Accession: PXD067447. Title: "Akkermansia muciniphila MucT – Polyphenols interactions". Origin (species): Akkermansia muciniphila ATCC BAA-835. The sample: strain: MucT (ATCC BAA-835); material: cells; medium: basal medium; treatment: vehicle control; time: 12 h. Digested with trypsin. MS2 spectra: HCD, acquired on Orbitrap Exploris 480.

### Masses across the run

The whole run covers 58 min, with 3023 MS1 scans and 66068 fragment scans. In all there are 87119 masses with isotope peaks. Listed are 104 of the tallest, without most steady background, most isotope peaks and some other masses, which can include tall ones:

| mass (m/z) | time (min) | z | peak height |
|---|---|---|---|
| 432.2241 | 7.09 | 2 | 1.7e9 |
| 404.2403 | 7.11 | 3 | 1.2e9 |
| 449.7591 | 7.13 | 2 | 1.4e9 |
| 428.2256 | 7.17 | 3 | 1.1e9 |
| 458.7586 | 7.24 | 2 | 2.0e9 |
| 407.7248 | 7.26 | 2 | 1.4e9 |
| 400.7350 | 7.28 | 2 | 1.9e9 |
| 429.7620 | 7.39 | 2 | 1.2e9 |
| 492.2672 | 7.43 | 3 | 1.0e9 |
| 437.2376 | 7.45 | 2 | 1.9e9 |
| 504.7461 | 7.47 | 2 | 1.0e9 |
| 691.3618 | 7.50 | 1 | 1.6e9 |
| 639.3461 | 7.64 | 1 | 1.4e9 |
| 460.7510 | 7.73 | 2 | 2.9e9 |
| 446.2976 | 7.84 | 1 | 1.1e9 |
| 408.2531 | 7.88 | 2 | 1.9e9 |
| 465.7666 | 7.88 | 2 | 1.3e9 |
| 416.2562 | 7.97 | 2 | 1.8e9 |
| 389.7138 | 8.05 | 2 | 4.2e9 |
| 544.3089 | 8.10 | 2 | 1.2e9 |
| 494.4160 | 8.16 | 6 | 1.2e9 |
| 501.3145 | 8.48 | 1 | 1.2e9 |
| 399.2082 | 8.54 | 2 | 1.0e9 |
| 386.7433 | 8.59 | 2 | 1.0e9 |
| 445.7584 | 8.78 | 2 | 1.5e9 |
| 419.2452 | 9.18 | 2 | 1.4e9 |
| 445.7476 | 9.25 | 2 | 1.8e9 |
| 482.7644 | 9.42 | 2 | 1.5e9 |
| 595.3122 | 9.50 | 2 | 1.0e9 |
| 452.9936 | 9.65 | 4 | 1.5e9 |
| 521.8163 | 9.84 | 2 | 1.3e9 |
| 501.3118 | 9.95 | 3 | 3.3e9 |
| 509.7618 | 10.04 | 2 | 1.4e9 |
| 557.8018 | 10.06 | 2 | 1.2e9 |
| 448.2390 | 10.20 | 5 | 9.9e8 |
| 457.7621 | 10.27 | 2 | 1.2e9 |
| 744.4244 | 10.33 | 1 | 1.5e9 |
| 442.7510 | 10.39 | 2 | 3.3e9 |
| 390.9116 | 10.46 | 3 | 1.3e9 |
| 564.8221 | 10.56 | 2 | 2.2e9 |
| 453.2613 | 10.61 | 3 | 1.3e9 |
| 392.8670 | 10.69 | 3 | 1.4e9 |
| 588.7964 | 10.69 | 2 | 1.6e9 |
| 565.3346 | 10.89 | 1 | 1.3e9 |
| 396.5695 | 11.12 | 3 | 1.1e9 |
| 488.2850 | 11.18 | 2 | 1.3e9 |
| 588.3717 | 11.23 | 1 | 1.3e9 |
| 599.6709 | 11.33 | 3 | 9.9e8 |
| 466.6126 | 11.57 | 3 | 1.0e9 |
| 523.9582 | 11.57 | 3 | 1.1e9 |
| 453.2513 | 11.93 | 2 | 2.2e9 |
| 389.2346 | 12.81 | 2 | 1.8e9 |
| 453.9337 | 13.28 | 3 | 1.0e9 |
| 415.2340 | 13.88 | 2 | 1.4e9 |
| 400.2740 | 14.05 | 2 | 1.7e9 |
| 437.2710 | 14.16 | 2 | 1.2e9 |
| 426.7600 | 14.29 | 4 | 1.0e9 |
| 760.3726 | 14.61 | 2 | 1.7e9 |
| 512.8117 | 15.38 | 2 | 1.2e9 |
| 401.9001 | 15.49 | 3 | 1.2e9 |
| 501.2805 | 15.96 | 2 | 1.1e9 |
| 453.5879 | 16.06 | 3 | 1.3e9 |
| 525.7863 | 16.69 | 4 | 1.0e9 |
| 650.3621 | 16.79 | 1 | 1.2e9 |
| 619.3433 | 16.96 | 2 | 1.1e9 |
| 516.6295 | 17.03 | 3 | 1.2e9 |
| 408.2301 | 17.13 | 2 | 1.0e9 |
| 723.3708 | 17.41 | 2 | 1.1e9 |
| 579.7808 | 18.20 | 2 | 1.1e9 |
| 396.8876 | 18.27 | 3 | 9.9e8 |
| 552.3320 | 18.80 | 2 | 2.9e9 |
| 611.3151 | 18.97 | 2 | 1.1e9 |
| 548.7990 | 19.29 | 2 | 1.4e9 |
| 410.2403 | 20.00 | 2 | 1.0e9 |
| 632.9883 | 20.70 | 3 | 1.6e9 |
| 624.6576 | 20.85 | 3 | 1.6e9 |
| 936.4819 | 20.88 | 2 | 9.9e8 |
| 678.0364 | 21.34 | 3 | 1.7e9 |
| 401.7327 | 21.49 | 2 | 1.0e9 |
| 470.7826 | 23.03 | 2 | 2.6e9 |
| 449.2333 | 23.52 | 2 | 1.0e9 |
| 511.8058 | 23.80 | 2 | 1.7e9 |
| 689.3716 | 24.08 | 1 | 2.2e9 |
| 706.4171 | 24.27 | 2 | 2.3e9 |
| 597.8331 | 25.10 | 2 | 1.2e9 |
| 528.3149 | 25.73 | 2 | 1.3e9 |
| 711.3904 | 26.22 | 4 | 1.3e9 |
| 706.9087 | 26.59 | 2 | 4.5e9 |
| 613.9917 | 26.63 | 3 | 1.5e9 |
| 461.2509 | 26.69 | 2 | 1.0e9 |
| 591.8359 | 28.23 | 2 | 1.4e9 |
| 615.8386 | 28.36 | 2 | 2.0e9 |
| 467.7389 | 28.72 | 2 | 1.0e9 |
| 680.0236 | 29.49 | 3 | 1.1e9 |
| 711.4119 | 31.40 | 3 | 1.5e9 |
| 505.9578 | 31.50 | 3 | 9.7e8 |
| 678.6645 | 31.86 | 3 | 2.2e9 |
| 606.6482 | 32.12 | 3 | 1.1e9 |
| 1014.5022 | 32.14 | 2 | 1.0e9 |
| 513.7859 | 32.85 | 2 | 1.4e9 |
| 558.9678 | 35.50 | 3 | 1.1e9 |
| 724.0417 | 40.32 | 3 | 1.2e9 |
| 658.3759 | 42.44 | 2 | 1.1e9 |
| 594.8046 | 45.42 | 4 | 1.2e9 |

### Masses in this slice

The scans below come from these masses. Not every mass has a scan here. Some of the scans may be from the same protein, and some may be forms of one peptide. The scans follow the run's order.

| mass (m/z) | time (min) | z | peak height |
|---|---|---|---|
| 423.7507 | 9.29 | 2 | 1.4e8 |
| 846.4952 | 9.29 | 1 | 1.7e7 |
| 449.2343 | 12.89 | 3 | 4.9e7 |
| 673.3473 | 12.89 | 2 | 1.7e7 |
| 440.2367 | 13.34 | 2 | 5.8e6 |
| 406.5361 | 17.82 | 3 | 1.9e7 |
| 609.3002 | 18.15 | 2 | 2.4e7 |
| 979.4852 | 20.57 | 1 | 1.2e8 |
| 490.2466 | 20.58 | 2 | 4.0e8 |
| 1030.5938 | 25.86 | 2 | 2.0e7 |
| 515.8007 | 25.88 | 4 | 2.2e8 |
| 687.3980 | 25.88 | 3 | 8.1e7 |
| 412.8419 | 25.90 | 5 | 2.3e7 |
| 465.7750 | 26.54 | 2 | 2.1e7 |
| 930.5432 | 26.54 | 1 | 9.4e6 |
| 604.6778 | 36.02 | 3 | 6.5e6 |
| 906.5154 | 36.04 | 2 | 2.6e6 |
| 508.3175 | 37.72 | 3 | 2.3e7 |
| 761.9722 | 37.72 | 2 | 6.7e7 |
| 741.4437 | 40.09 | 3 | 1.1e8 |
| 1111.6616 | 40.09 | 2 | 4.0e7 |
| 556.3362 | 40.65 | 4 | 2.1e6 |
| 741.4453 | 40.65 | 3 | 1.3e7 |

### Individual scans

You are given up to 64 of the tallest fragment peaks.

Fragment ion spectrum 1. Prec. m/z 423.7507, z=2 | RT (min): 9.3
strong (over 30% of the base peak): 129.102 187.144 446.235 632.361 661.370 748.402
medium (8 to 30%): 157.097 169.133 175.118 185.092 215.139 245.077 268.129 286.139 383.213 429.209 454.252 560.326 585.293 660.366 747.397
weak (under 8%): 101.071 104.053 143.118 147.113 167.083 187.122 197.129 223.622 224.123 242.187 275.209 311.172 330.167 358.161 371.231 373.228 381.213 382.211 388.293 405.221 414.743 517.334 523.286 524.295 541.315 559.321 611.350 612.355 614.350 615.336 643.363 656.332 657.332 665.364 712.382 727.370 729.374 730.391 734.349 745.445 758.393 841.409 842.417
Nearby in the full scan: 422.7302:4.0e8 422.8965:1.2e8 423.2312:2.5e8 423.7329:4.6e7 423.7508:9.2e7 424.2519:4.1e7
What each peak is: 147.113: y1; 275.209: y2; 388.293: y3; 517.334: y4; 632.361: y5; 745.445: y6; 373.228: y6 2+; 215.139: b2; 330.167: b3; 129.102: y1-H2O; 614.350: y5-H2O; 615.336: y5-NH3; 197.129: b2-H2O; 187.144: a2; 414.743: precursor-H2O 2+; 358.161: int IDE; 371.231: int ELK
Likeliest peptide: TIDELKK, probability 0.99
From: Small ribosomal subunit protein uS10 (rpsJ, B2UMU1)
Further peaks fit a co-eluting peptide: KTPVNAAMAAHR (3+), giving 175.118: y1; 383.213: y3; 454.252: y4; 585.293: y5; 611.350: b6; 656.332: y6; 727.370: y7; 841.409: y8

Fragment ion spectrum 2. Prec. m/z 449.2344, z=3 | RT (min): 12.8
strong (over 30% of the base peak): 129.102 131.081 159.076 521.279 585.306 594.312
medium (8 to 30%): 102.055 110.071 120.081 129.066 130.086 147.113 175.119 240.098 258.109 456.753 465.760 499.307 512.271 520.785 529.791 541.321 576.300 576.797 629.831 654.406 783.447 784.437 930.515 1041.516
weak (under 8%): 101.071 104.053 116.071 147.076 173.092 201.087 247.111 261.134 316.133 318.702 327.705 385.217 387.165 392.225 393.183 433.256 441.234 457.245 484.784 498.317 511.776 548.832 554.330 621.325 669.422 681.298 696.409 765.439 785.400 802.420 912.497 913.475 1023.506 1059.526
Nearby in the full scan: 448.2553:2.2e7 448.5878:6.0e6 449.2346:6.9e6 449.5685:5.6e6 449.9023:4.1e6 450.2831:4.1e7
What each peak is: 147.113: y1; 385.217: y3; 541.321: y4; 654.406: y5; 327.705: y5 2+; 783.447: y6; 392.225: y6 2+; 930.515: y7; 465.760: y7 2+; 529.791: y8 2+; 594.312: y9 2+; 629.831: y10 2+; 159.076: b2; 129.102: y1-H2O; 130.086: y1-NH3; 318.702: y5-H2O 2+; 765.439: y6-H2O; 912.497: y7-H2O; 456.753: y7-H2O 2+; 457.245: y7-NH3 2+; 520.785: y8-H2O 2+; 521.279: y8-NH3 2+; 585.306: y9-H2O 2+; 131.081: a2; 173.092: int AE-CO; 201.087: int AE; 240.098: int EQ-H2O; 258.109: int EQ; 101.071: imm(Q); 102.055: imm(E); 110.071: imm(H); 120.081: imm(F)
Likeliest peptide: SAEQFEIRTHK, probability 0.99
From: Small ribosomal subunit protein uS10 (rpsJ, B2UMU1)

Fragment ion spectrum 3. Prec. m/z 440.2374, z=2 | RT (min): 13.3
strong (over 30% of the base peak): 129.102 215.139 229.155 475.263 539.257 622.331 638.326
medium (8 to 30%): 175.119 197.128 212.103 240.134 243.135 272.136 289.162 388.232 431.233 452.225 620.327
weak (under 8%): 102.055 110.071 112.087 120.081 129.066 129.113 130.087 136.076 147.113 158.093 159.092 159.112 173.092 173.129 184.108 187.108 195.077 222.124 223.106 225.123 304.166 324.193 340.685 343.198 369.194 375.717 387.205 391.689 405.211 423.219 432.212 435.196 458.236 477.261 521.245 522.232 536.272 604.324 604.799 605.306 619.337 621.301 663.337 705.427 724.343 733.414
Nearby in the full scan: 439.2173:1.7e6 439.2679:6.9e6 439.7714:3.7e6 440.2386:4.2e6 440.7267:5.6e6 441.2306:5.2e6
What each peak is: 175.119: y1; 289.162: y2; 388.232: y3; 475.263: y4; 622.331: y5; 375.717: y6 2+; 405.211: b3; 158.093: y1-NH3; 272.136: y2-NH3; 458.236: y4-NH3; 604.324: y5-H2O; 605.306: y5-NH3; 240.134: b2-H2O; 387.205: b3-H2O; 102.055: a1; 431.233: precursor-H2O 2+; 112.087: imm(R-NH3); 120.081: imm(F); 129.113: imm(R)
Likeliest peptide: EKFSVNR, probability 0.99
From: Small ribosomal subunit protein uS10 (rpsJ, B2UMU1)

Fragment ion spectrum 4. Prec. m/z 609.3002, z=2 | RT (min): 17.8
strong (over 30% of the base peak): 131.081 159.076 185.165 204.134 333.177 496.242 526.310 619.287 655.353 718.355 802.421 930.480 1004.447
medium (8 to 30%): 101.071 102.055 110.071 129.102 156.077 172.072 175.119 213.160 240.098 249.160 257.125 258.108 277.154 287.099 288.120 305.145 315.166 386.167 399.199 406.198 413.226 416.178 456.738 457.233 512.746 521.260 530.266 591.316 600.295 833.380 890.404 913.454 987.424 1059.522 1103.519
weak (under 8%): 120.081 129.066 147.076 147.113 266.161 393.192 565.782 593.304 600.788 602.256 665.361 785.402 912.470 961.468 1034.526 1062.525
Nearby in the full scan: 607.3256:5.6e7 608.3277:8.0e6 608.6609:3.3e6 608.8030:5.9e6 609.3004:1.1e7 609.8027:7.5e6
Against scan 2, this peptide measures about 128.10 Da lighter. Recurring here: that scan's b2. Moved by the same mass: that scan's y3 to 257.125 (y2 here), y4 to 413.226 (y3 here), y5 to 526.310 (y4 here), y6 to 655.353 (y5 here), y7 to 802.421 (y6 here).
What each peak is: 156.077: y1; 257.125: y2; 413.226: y3; 526.310: y4; 655.353: y5; 802.421: y6; 930.480: y7; 1059.522: y8; 530.266: y8 2+; 565.782: y9 2+; 159.076: b2; 288.120: b3; 416.178: b4; 961.468: b8; 1062.525: b9; 785.402: y6-NH3; 912.470: y7-H2O; 913.454: y7-NH3; 456.738: y7-H2O 2+; 457.233: y7-NH3 2+; 521.260: y8-H2O 2+; 131.081: a2; 1034.526: a9; 600.295: precursor-H2O 2+; 600.788: precursor-NH3 2+; 240.098: int EQ-H2O; 258.108: int EQ; 101.071: imm(Q); 102.055: imm(E); 110.071: imm(H); 120.081: imm(F)
Likeliest peptide: SAEQFEIRTH, probability 0.99
From: Small ribosomal subunit protein uS10 (rpsJ, B2UMU1)

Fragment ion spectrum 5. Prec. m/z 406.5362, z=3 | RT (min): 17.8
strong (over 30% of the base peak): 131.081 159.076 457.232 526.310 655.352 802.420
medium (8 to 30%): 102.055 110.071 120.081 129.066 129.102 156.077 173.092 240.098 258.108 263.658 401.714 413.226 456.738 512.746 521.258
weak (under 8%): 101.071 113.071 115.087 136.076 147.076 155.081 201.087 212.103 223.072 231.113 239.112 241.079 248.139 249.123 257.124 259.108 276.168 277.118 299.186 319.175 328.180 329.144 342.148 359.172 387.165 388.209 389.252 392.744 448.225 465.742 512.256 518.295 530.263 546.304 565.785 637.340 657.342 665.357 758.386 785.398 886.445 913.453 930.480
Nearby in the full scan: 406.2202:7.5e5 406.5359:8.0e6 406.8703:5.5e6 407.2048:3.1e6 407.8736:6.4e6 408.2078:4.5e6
Same neutral mass as scan 4, at another charge and at about the same time. The peaks in common include scan 4's y2, y3, y4, y5, y6, y7, y8 2+ and y9 2+.
What each peak is: 156.077: y1; 257.124: y2; 129.066: y2 2+; 413.226: y3; 526.310: y4; 263.658: y4 2+; 655.352: y5; 328.180: y5 2+; 802.420: y6; 401.714: y6 2+; 930.480: y7; 465.742: y7 2+; 530.263: y8 2+; 565.785: y9 2+; 159.076: b2; 239.112: y2-H2O; 637.340: y5-H2O; 319.175: y5-H2O 2+; 785.398: y6-NH3; 913.453: y7-NH3; 456.738: y7-H2O 2+; 457.232: y7-NH3 2+; 521.258: y8-H2O 2+; 131.081: a2; 173.092: int AE-CO; 201.087: int AE; 240.098: int EQ-H2O; 249.123: int FE-CO; 258.108: int EQ; 259.108: int FE-H2O; 277.118: int FE; 329.144: int AEQ; 546.304: int FEIR; 101.071: imm(Q); 102.055: imm(E); 110.071: imm(H); 120.081: imm(F)
Likeliest peptide: SAEQFEIRTH, probability 0.99
From: Small ribosomal subunit protein uS10 (rpsJ, B2UMU1)

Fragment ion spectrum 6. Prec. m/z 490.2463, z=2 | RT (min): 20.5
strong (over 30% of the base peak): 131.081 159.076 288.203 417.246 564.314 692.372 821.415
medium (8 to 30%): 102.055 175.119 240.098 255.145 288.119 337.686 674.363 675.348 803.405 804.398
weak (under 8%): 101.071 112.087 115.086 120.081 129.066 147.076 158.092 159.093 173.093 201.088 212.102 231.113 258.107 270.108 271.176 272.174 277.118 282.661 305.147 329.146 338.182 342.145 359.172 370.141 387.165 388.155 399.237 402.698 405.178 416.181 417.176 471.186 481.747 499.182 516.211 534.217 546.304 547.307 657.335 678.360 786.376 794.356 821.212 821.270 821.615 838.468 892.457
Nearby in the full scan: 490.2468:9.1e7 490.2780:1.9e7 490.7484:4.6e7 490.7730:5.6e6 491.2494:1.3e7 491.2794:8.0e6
Relative to scan 4, this peptide measures about 238.11 Da lighter. Shared peaks include that scan's b2, b3 and b4. Shifted by that mass: scan 4's y3 to 175.119 (y1 here), y4 to 288.203 (y2 here), y5 to 417.246 (y3 here), y6 to 564.314 (y4 here), y7 to 692.372 (y5 here).
What each peak is: 175.119: y1; 288.203: y2; 417.246: y3; 564.314: y4; 282.661: y4 2+; 692.372: y5; 821.415: y6; 892.457: y7; 159.076: b2; 288.119: b3; 416.181: b4; 158.092: y1-NH3; 271.176: y2-NH3; 399.237: y3-H2O; 546.304: y4-H2O; 674.363: y5-H2O; 675.348: y5-NH3; 337.686: y5-H2O 2+; 803.405: y6-H2O; 402.698: y6-NH3 2+; 270.108: b3-H2O; 131.081: a2; 173.093: int AE-CO; 201.088: int AE; 240.098: int EQ-H2O; 258.107: int EQ; 277.118: int FE; 329.146: int AEQ; 387.165: int EQF-H2O; 405.178: int EQF; 534.217: int EQFE; 101.071: imm(Q); 102.055: imm(E); 112.087: imm(R-NH3); 120.081: imm(F)
Likeliest peptide: SAEQFEIR, probability 0.99
From: Small ribosomal subunit protein uS10 (rpsJ, B2UMU1)

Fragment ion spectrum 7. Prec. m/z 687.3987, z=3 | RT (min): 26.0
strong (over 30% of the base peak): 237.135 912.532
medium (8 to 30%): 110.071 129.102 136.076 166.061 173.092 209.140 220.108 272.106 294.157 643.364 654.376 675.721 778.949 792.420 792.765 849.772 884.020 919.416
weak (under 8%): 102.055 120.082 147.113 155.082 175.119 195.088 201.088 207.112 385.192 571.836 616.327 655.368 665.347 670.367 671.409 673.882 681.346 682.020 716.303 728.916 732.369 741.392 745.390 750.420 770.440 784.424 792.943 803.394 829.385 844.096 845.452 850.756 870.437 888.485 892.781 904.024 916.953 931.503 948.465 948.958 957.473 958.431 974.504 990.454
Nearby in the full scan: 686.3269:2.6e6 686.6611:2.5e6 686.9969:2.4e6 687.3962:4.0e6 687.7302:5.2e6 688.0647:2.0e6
What each peak is: 175.119: y1; 750.420: y6; 673.882: y11 2+; 778.949: y13 2+; 884.020: y15 2+; 654.376: y17 3+; 237.135: b2; 294.157: b3; 912.532: b9; 770.440: y13-NH3 2+; 904.024: y16-NH3 2+; 209.140: a2; 155.082: int GP; 195.088: int HG; 102.055: imm(E); 110.071: imm(H); 120.082: imm(F)
Likeliest peptide: VHGPIPLPTRIEKFSVNR, probability 0.90
From: Small ribosomal subunit protein uS10 (rpsJ, B2UMU1)

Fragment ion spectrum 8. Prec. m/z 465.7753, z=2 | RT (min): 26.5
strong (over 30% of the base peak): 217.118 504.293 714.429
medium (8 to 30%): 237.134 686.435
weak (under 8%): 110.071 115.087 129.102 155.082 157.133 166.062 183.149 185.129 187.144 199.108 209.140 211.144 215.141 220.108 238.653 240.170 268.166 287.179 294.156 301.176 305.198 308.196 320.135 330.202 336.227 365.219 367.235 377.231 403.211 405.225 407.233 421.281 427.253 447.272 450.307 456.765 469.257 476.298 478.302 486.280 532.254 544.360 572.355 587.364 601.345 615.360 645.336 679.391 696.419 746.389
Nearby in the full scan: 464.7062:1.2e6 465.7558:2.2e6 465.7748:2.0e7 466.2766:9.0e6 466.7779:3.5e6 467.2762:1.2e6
What each peak is: 217.118: y2; 330.202: y3; 427.253: y4; 237.134: b2; 294.156: b3; 504.293: b5; 601.345: b6; 301.176: b6 2+; 714.429: b7; 199.108: y2-H2O; 407.233: y8-H2O 2+; 486.280: b5-H2O; 696.419: b7-H2O; 209.140: a2; 476.298: a5; 686.435: a7; 456.765: precursor-H2O 2+; 155.082: int GP; 183.149: int PI-CO; 211.144: int PI; 268.166: int GPI; 308.196: int PIP; 365.219: int GPIP; 405.225: int HGPI; 421.281: int PIPL; 110.071: imm(H)
Likeliest peptide: VHGPIPLPT, probability 0.98
From: Small ribosomal subunit protein uS10 (rpsJ, B2UMU1)

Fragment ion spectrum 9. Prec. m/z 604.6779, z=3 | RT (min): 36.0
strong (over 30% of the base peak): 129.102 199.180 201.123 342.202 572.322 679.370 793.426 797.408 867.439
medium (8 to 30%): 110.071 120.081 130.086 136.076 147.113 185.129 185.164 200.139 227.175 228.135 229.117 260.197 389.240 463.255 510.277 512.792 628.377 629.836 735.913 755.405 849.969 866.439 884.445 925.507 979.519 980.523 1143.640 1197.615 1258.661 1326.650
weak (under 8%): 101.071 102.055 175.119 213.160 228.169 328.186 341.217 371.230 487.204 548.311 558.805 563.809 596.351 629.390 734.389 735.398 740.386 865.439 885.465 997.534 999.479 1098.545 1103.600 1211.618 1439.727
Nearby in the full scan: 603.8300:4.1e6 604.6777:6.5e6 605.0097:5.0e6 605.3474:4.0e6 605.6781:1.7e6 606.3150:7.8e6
What each peak is: 147.113: y1; 260.197: y2; 389.240: y3; 1143.640: y10; 572.322: y10 2+; 1258.661: y11; 629.836: y11 2+; 679.370: y12 2+; 735.913: y13 2+; 793.426: y14 2+; 849.969: y15 2+; 227.175: b2; 342.202: b3; 129.102: y1-H2O; 130.086: y1-NH3; 371.230: y3-H2O; 563.809: y10-NH3 2+; 199.180: a2; 185.164: int IV-CO; 201.123: int LD-CO; 213.160: int IV; 229.117: int LD; 328.186: int DIV; 102.055: imm(E)
Likeliest peptide: LLDIVDPTARTIDELK, probability 0.99
From: Small ribosomal subunit protein uS10 (rpsJ, B2UMU1)

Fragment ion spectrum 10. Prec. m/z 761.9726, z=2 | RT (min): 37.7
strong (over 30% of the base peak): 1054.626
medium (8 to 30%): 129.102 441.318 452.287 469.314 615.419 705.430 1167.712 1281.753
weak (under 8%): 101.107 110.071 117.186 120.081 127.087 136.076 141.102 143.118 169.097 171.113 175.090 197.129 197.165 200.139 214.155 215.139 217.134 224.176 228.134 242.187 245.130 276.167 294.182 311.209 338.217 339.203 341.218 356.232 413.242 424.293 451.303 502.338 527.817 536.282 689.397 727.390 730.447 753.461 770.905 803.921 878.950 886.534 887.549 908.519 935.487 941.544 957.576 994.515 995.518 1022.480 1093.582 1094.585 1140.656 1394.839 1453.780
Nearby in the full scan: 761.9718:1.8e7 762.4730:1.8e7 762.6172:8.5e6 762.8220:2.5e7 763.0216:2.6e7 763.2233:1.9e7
What each peak is: 502.338: y4; 615.419: y5; 730.447: y6; 886.534: y8; 957.576: y9; 1054.626: y10; 527.817: y10 2+; 1167.712: y11; 1281.753: y12; 1394.839: y13; 242.187: b2; 356.232: b3; 469.314: b4; 908.519: b9; 224.176: b2-H2O; 338.217: b3-H2O; 339.203: b3-NH3; 451.303: b4-H2O; 452.287: b4-NH3; 101.107: a1; 441.318: a4; 753.461: precursor-NH3 2+; 141.102: int PA-CO; 169.097: int PA; 197.129: int IT-H2O; 200.139: int LN-CO; 215.139: int IT; 228.134: int LN; 341.218: int LNL
Likeliest peptide: KLNLPAGVDITIRI, probability 0.99
From: Small ribosomal subunit protein uS10 (rpsJ, B2UMU1)

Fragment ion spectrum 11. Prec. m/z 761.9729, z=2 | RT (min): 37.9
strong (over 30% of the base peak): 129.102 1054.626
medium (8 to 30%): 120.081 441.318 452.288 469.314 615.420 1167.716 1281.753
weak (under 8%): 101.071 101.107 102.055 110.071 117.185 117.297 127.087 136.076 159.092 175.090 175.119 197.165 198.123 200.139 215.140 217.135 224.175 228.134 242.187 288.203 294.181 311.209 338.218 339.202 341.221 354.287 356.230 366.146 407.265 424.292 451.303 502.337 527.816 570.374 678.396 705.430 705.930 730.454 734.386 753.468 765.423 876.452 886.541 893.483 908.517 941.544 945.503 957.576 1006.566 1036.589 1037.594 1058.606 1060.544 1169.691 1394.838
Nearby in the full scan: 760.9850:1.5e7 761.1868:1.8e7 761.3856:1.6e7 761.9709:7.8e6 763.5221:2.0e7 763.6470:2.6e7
The same precursor as scan 10 and at about the same time. Recurring here: scan 10's y6, y8, y9, y10, y10 2+, y11, y12 and y13.
What each peak is: 288.203: y2; 502.337: y4; 615.420: y5; 730.454: y6; 886.541: y8; 957.576: y9; 1054.626: y10; 527.816: y10 2+; 1167.716: y11; 1281.753: y12; 1394.838: y13; 242.187: b2; 356.230: b3; 469.314: b4; 908.517: b9; 1037.594: y10-NH3; 224.175: b2-H2O; 338.218: b3-H2O; 339.202: b3-NH3; 451.303: b4-H2O; 452.288: b4-NH3; 101.107: a1; 441.318: a4; 200.139: int LN-CO; 215.140: int IT; 228.134: int LN; 341.221: int LNL
Likeliest peptide: KLNLPAGVDITIRI, probability 0.99
From: Small ribosomal subunit protein uS10 (rpsJ, B2UMU1)

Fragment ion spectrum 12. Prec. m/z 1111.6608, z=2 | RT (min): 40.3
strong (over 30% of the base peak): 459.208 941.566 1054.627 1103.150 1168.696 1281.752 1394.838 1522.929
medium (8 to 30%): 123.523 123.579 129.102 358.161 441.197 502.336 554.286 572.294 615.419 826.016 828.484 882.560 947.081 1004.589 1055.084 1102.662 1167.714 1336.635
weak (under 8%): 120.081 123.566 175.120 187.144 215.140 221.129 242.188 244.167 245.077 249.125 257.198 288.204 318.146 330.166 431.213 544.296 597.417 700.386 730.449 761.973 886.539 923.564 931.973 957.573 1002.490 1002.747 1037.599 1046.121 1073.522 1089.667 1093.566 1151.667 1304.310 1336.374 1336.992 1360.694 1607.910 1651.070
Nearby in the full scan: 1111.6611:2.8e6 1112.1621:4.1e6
Against scan 11, this peptide measures about 699.38 Da heavier. Shared peaks include that scan's y5, y6, y8, y9, y10, y11, y12 and y13. Moved by the same mass: scan 11's b2 to 941.566 (b8 here), b4 to 1168.696 (b10 here), b9 to 1607.910 (b15 here).
What each peak is: 288.204: y2; 502.336: y4; 615.419: y5; 730.449: y6; 886.539: y8; 957.573: y9; 1054.627: y10; 1167.714: y11; 1281.752: y12; 1394.838: y13; 1522.929: y14; 761.973: y14 2+; 826.016: y15 2+; 882.560: y16 2+; 947.081: y17 2+; 1004.589: y18 2+; 215.140: b2; 330.166: b3; 459.208: b4; 572.294: b5; 700.386: b6; 828.484: b7; 941.566: b8; 1168.696: b10; 1607.910: b15; 1046.121: b19 2+; 441.197: b4-H2O; 554.286: b5-H2O; 923.564: b8-H2O; 1037.599: b9-H2O; 1151.667: b10-NH3; 187.144: a2; 431.213: a4; 544.296: a5; 1102.662: precursor-H2O 2+; 1103.150: precursor-NH3 2+; 242.188: int LK; 245.077: int DE; 257.198: int KK; 358.161: int IDE
Likeliest peptide: TIDELKKLNLPAGVDITIRI, probability 0.99
From: Small ribosomal subunit protein uS10 (rpsJ, B2UMU1)

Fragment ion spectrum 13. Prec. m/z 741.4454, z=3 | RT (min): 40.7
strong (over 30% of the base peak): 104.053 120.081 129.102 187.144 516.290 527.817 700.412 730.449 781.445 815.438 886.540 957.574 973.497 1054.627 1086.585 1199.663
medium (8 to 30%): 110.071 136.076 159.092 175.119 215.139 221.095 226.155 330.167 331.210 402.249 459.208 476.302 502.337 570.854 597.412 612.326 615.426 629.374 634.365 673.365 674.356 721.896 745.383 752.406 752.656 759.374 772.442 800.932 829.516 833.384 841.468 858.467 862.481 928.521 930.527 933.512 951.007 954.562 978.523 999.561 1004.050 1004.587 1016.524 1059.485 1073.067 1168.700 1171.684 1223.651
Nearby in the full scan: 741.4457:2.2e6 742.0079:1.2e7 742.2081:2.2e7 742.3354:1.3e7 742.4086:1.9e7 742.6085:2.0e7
Same neutral mass as scan 12, at another charge and at about the same time. Shared peaks include scan 12's b10, y4, y5, y6, y8, y9, y10 and y18 2+.
What each peak is: 502.337: y4; 615.426: y5; 730.449: y6; 829.516: y7; 886.540: y8; 957.574: y9; 1054.627: y10; 527.817: y10 2+; 1004.587: y18 2+; 215.139: b2; 330.167: b3; 459.208: b4; 1168.700: b10; 597.412: y5-H2O; 187.144: a2
Likeliest peptide: TIDELKKLNLPAGVDITIRI, probability 0.99
From: Small ribosomal subunit protein uS10 (rpsJ, B2UMU1)
Further peaks fit a co-eluting peptide: SVTRTEALDLIKDGTVSGGMIPKIHSAIDALNAGVR (5+), giving 175.119: y1; 331.210: y3; 402.249: y4; 516.290: y5; 629.374: y6; 700.412: y7; 745.383: b7; 815.438: y8; 858.467: b8; 928.521: y9; 973.497: b9; 999.561: y10; 1086.585: b10; 1199.663: b11; 1223.651: y12

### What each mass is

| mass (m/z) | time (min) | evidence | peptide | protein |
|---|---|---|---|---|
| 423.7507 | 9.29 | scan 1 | TIDELKK | rpsJ |
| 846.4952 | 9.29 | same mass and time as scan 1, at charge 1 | TIDELKK | rpsJ |
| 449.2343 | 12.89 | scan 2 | SAEQFEIRTHK | rpsJ |
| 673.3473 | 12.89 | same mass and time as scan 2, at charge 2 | SAEQFEIRTHK | rpsJ |
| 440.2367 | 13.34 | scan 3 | EKFSVNR | rpsJ |
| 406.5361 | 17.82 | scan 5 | SAEQFEIRTH | rpsJ |
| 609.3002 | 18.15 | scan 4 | SAEQFEIRTH | rpsJ |
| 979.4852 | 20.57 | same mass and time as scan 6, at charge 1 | SAEQFEIR | rpsJ |
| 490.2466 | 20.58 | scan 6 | SAEQFEIR | rpsJ |
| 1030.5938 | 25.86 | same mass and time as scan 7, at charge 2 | VHGPIPLPTRIEKFSVNR | rpsJ |
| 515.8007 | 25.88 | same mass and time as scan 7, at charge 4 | VHGPIPLPTRIEKFSVNR | rpsJ |
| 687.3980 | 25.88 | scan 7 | VHGPIPLPTRIEKFSVNR | rpsJ |
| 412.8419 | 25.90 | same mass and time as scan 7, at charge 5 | VHGPIPLPTRIEKFSVNR | rpsJ |
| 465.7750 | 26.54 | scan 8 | VHGPIPLPT | rpsJ |
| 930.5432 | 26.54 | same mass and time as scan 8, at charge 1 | VHGPIPLPT | rpsJ |
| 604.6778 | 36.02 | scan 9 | LLDIVDPTARTIDELK | rpsJ |
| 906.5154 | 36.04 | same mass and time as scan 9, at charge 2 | LLDIVDPTARTIDELK | rpsJ |
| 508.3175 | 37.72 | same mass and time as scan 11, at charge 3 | KLNLPAGVDITIRI | rpsJ |
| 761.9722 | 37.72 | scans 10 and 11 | KLNLPAGVDITIRI | rpsJ |
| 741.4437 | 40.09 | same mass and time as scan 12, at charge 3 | TIDELKKLNLPAGVDITIRI | rpsJ |
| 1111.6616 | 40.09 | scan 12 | TIDELKKLNLPAGVDITIRI | rpsJ |
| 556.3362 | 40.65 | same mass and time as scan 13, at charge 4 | TIDELKKLNLPAGVDITIRI | rpsJ |
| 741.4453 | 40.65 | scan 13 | TIDELKKLNLPAGVDITIRI | rpsJ |

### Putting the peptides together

- Scans 1, 2, 3, 4, 5, 6, 7, 8, 9, 10, 11, 12 and 13: 10 peptides of Small ribosomal subunit protein uS10 (rpsJ, B2UMU1). These scans cover residues 36-53, 61-71 and 73-102 of its 102 residues.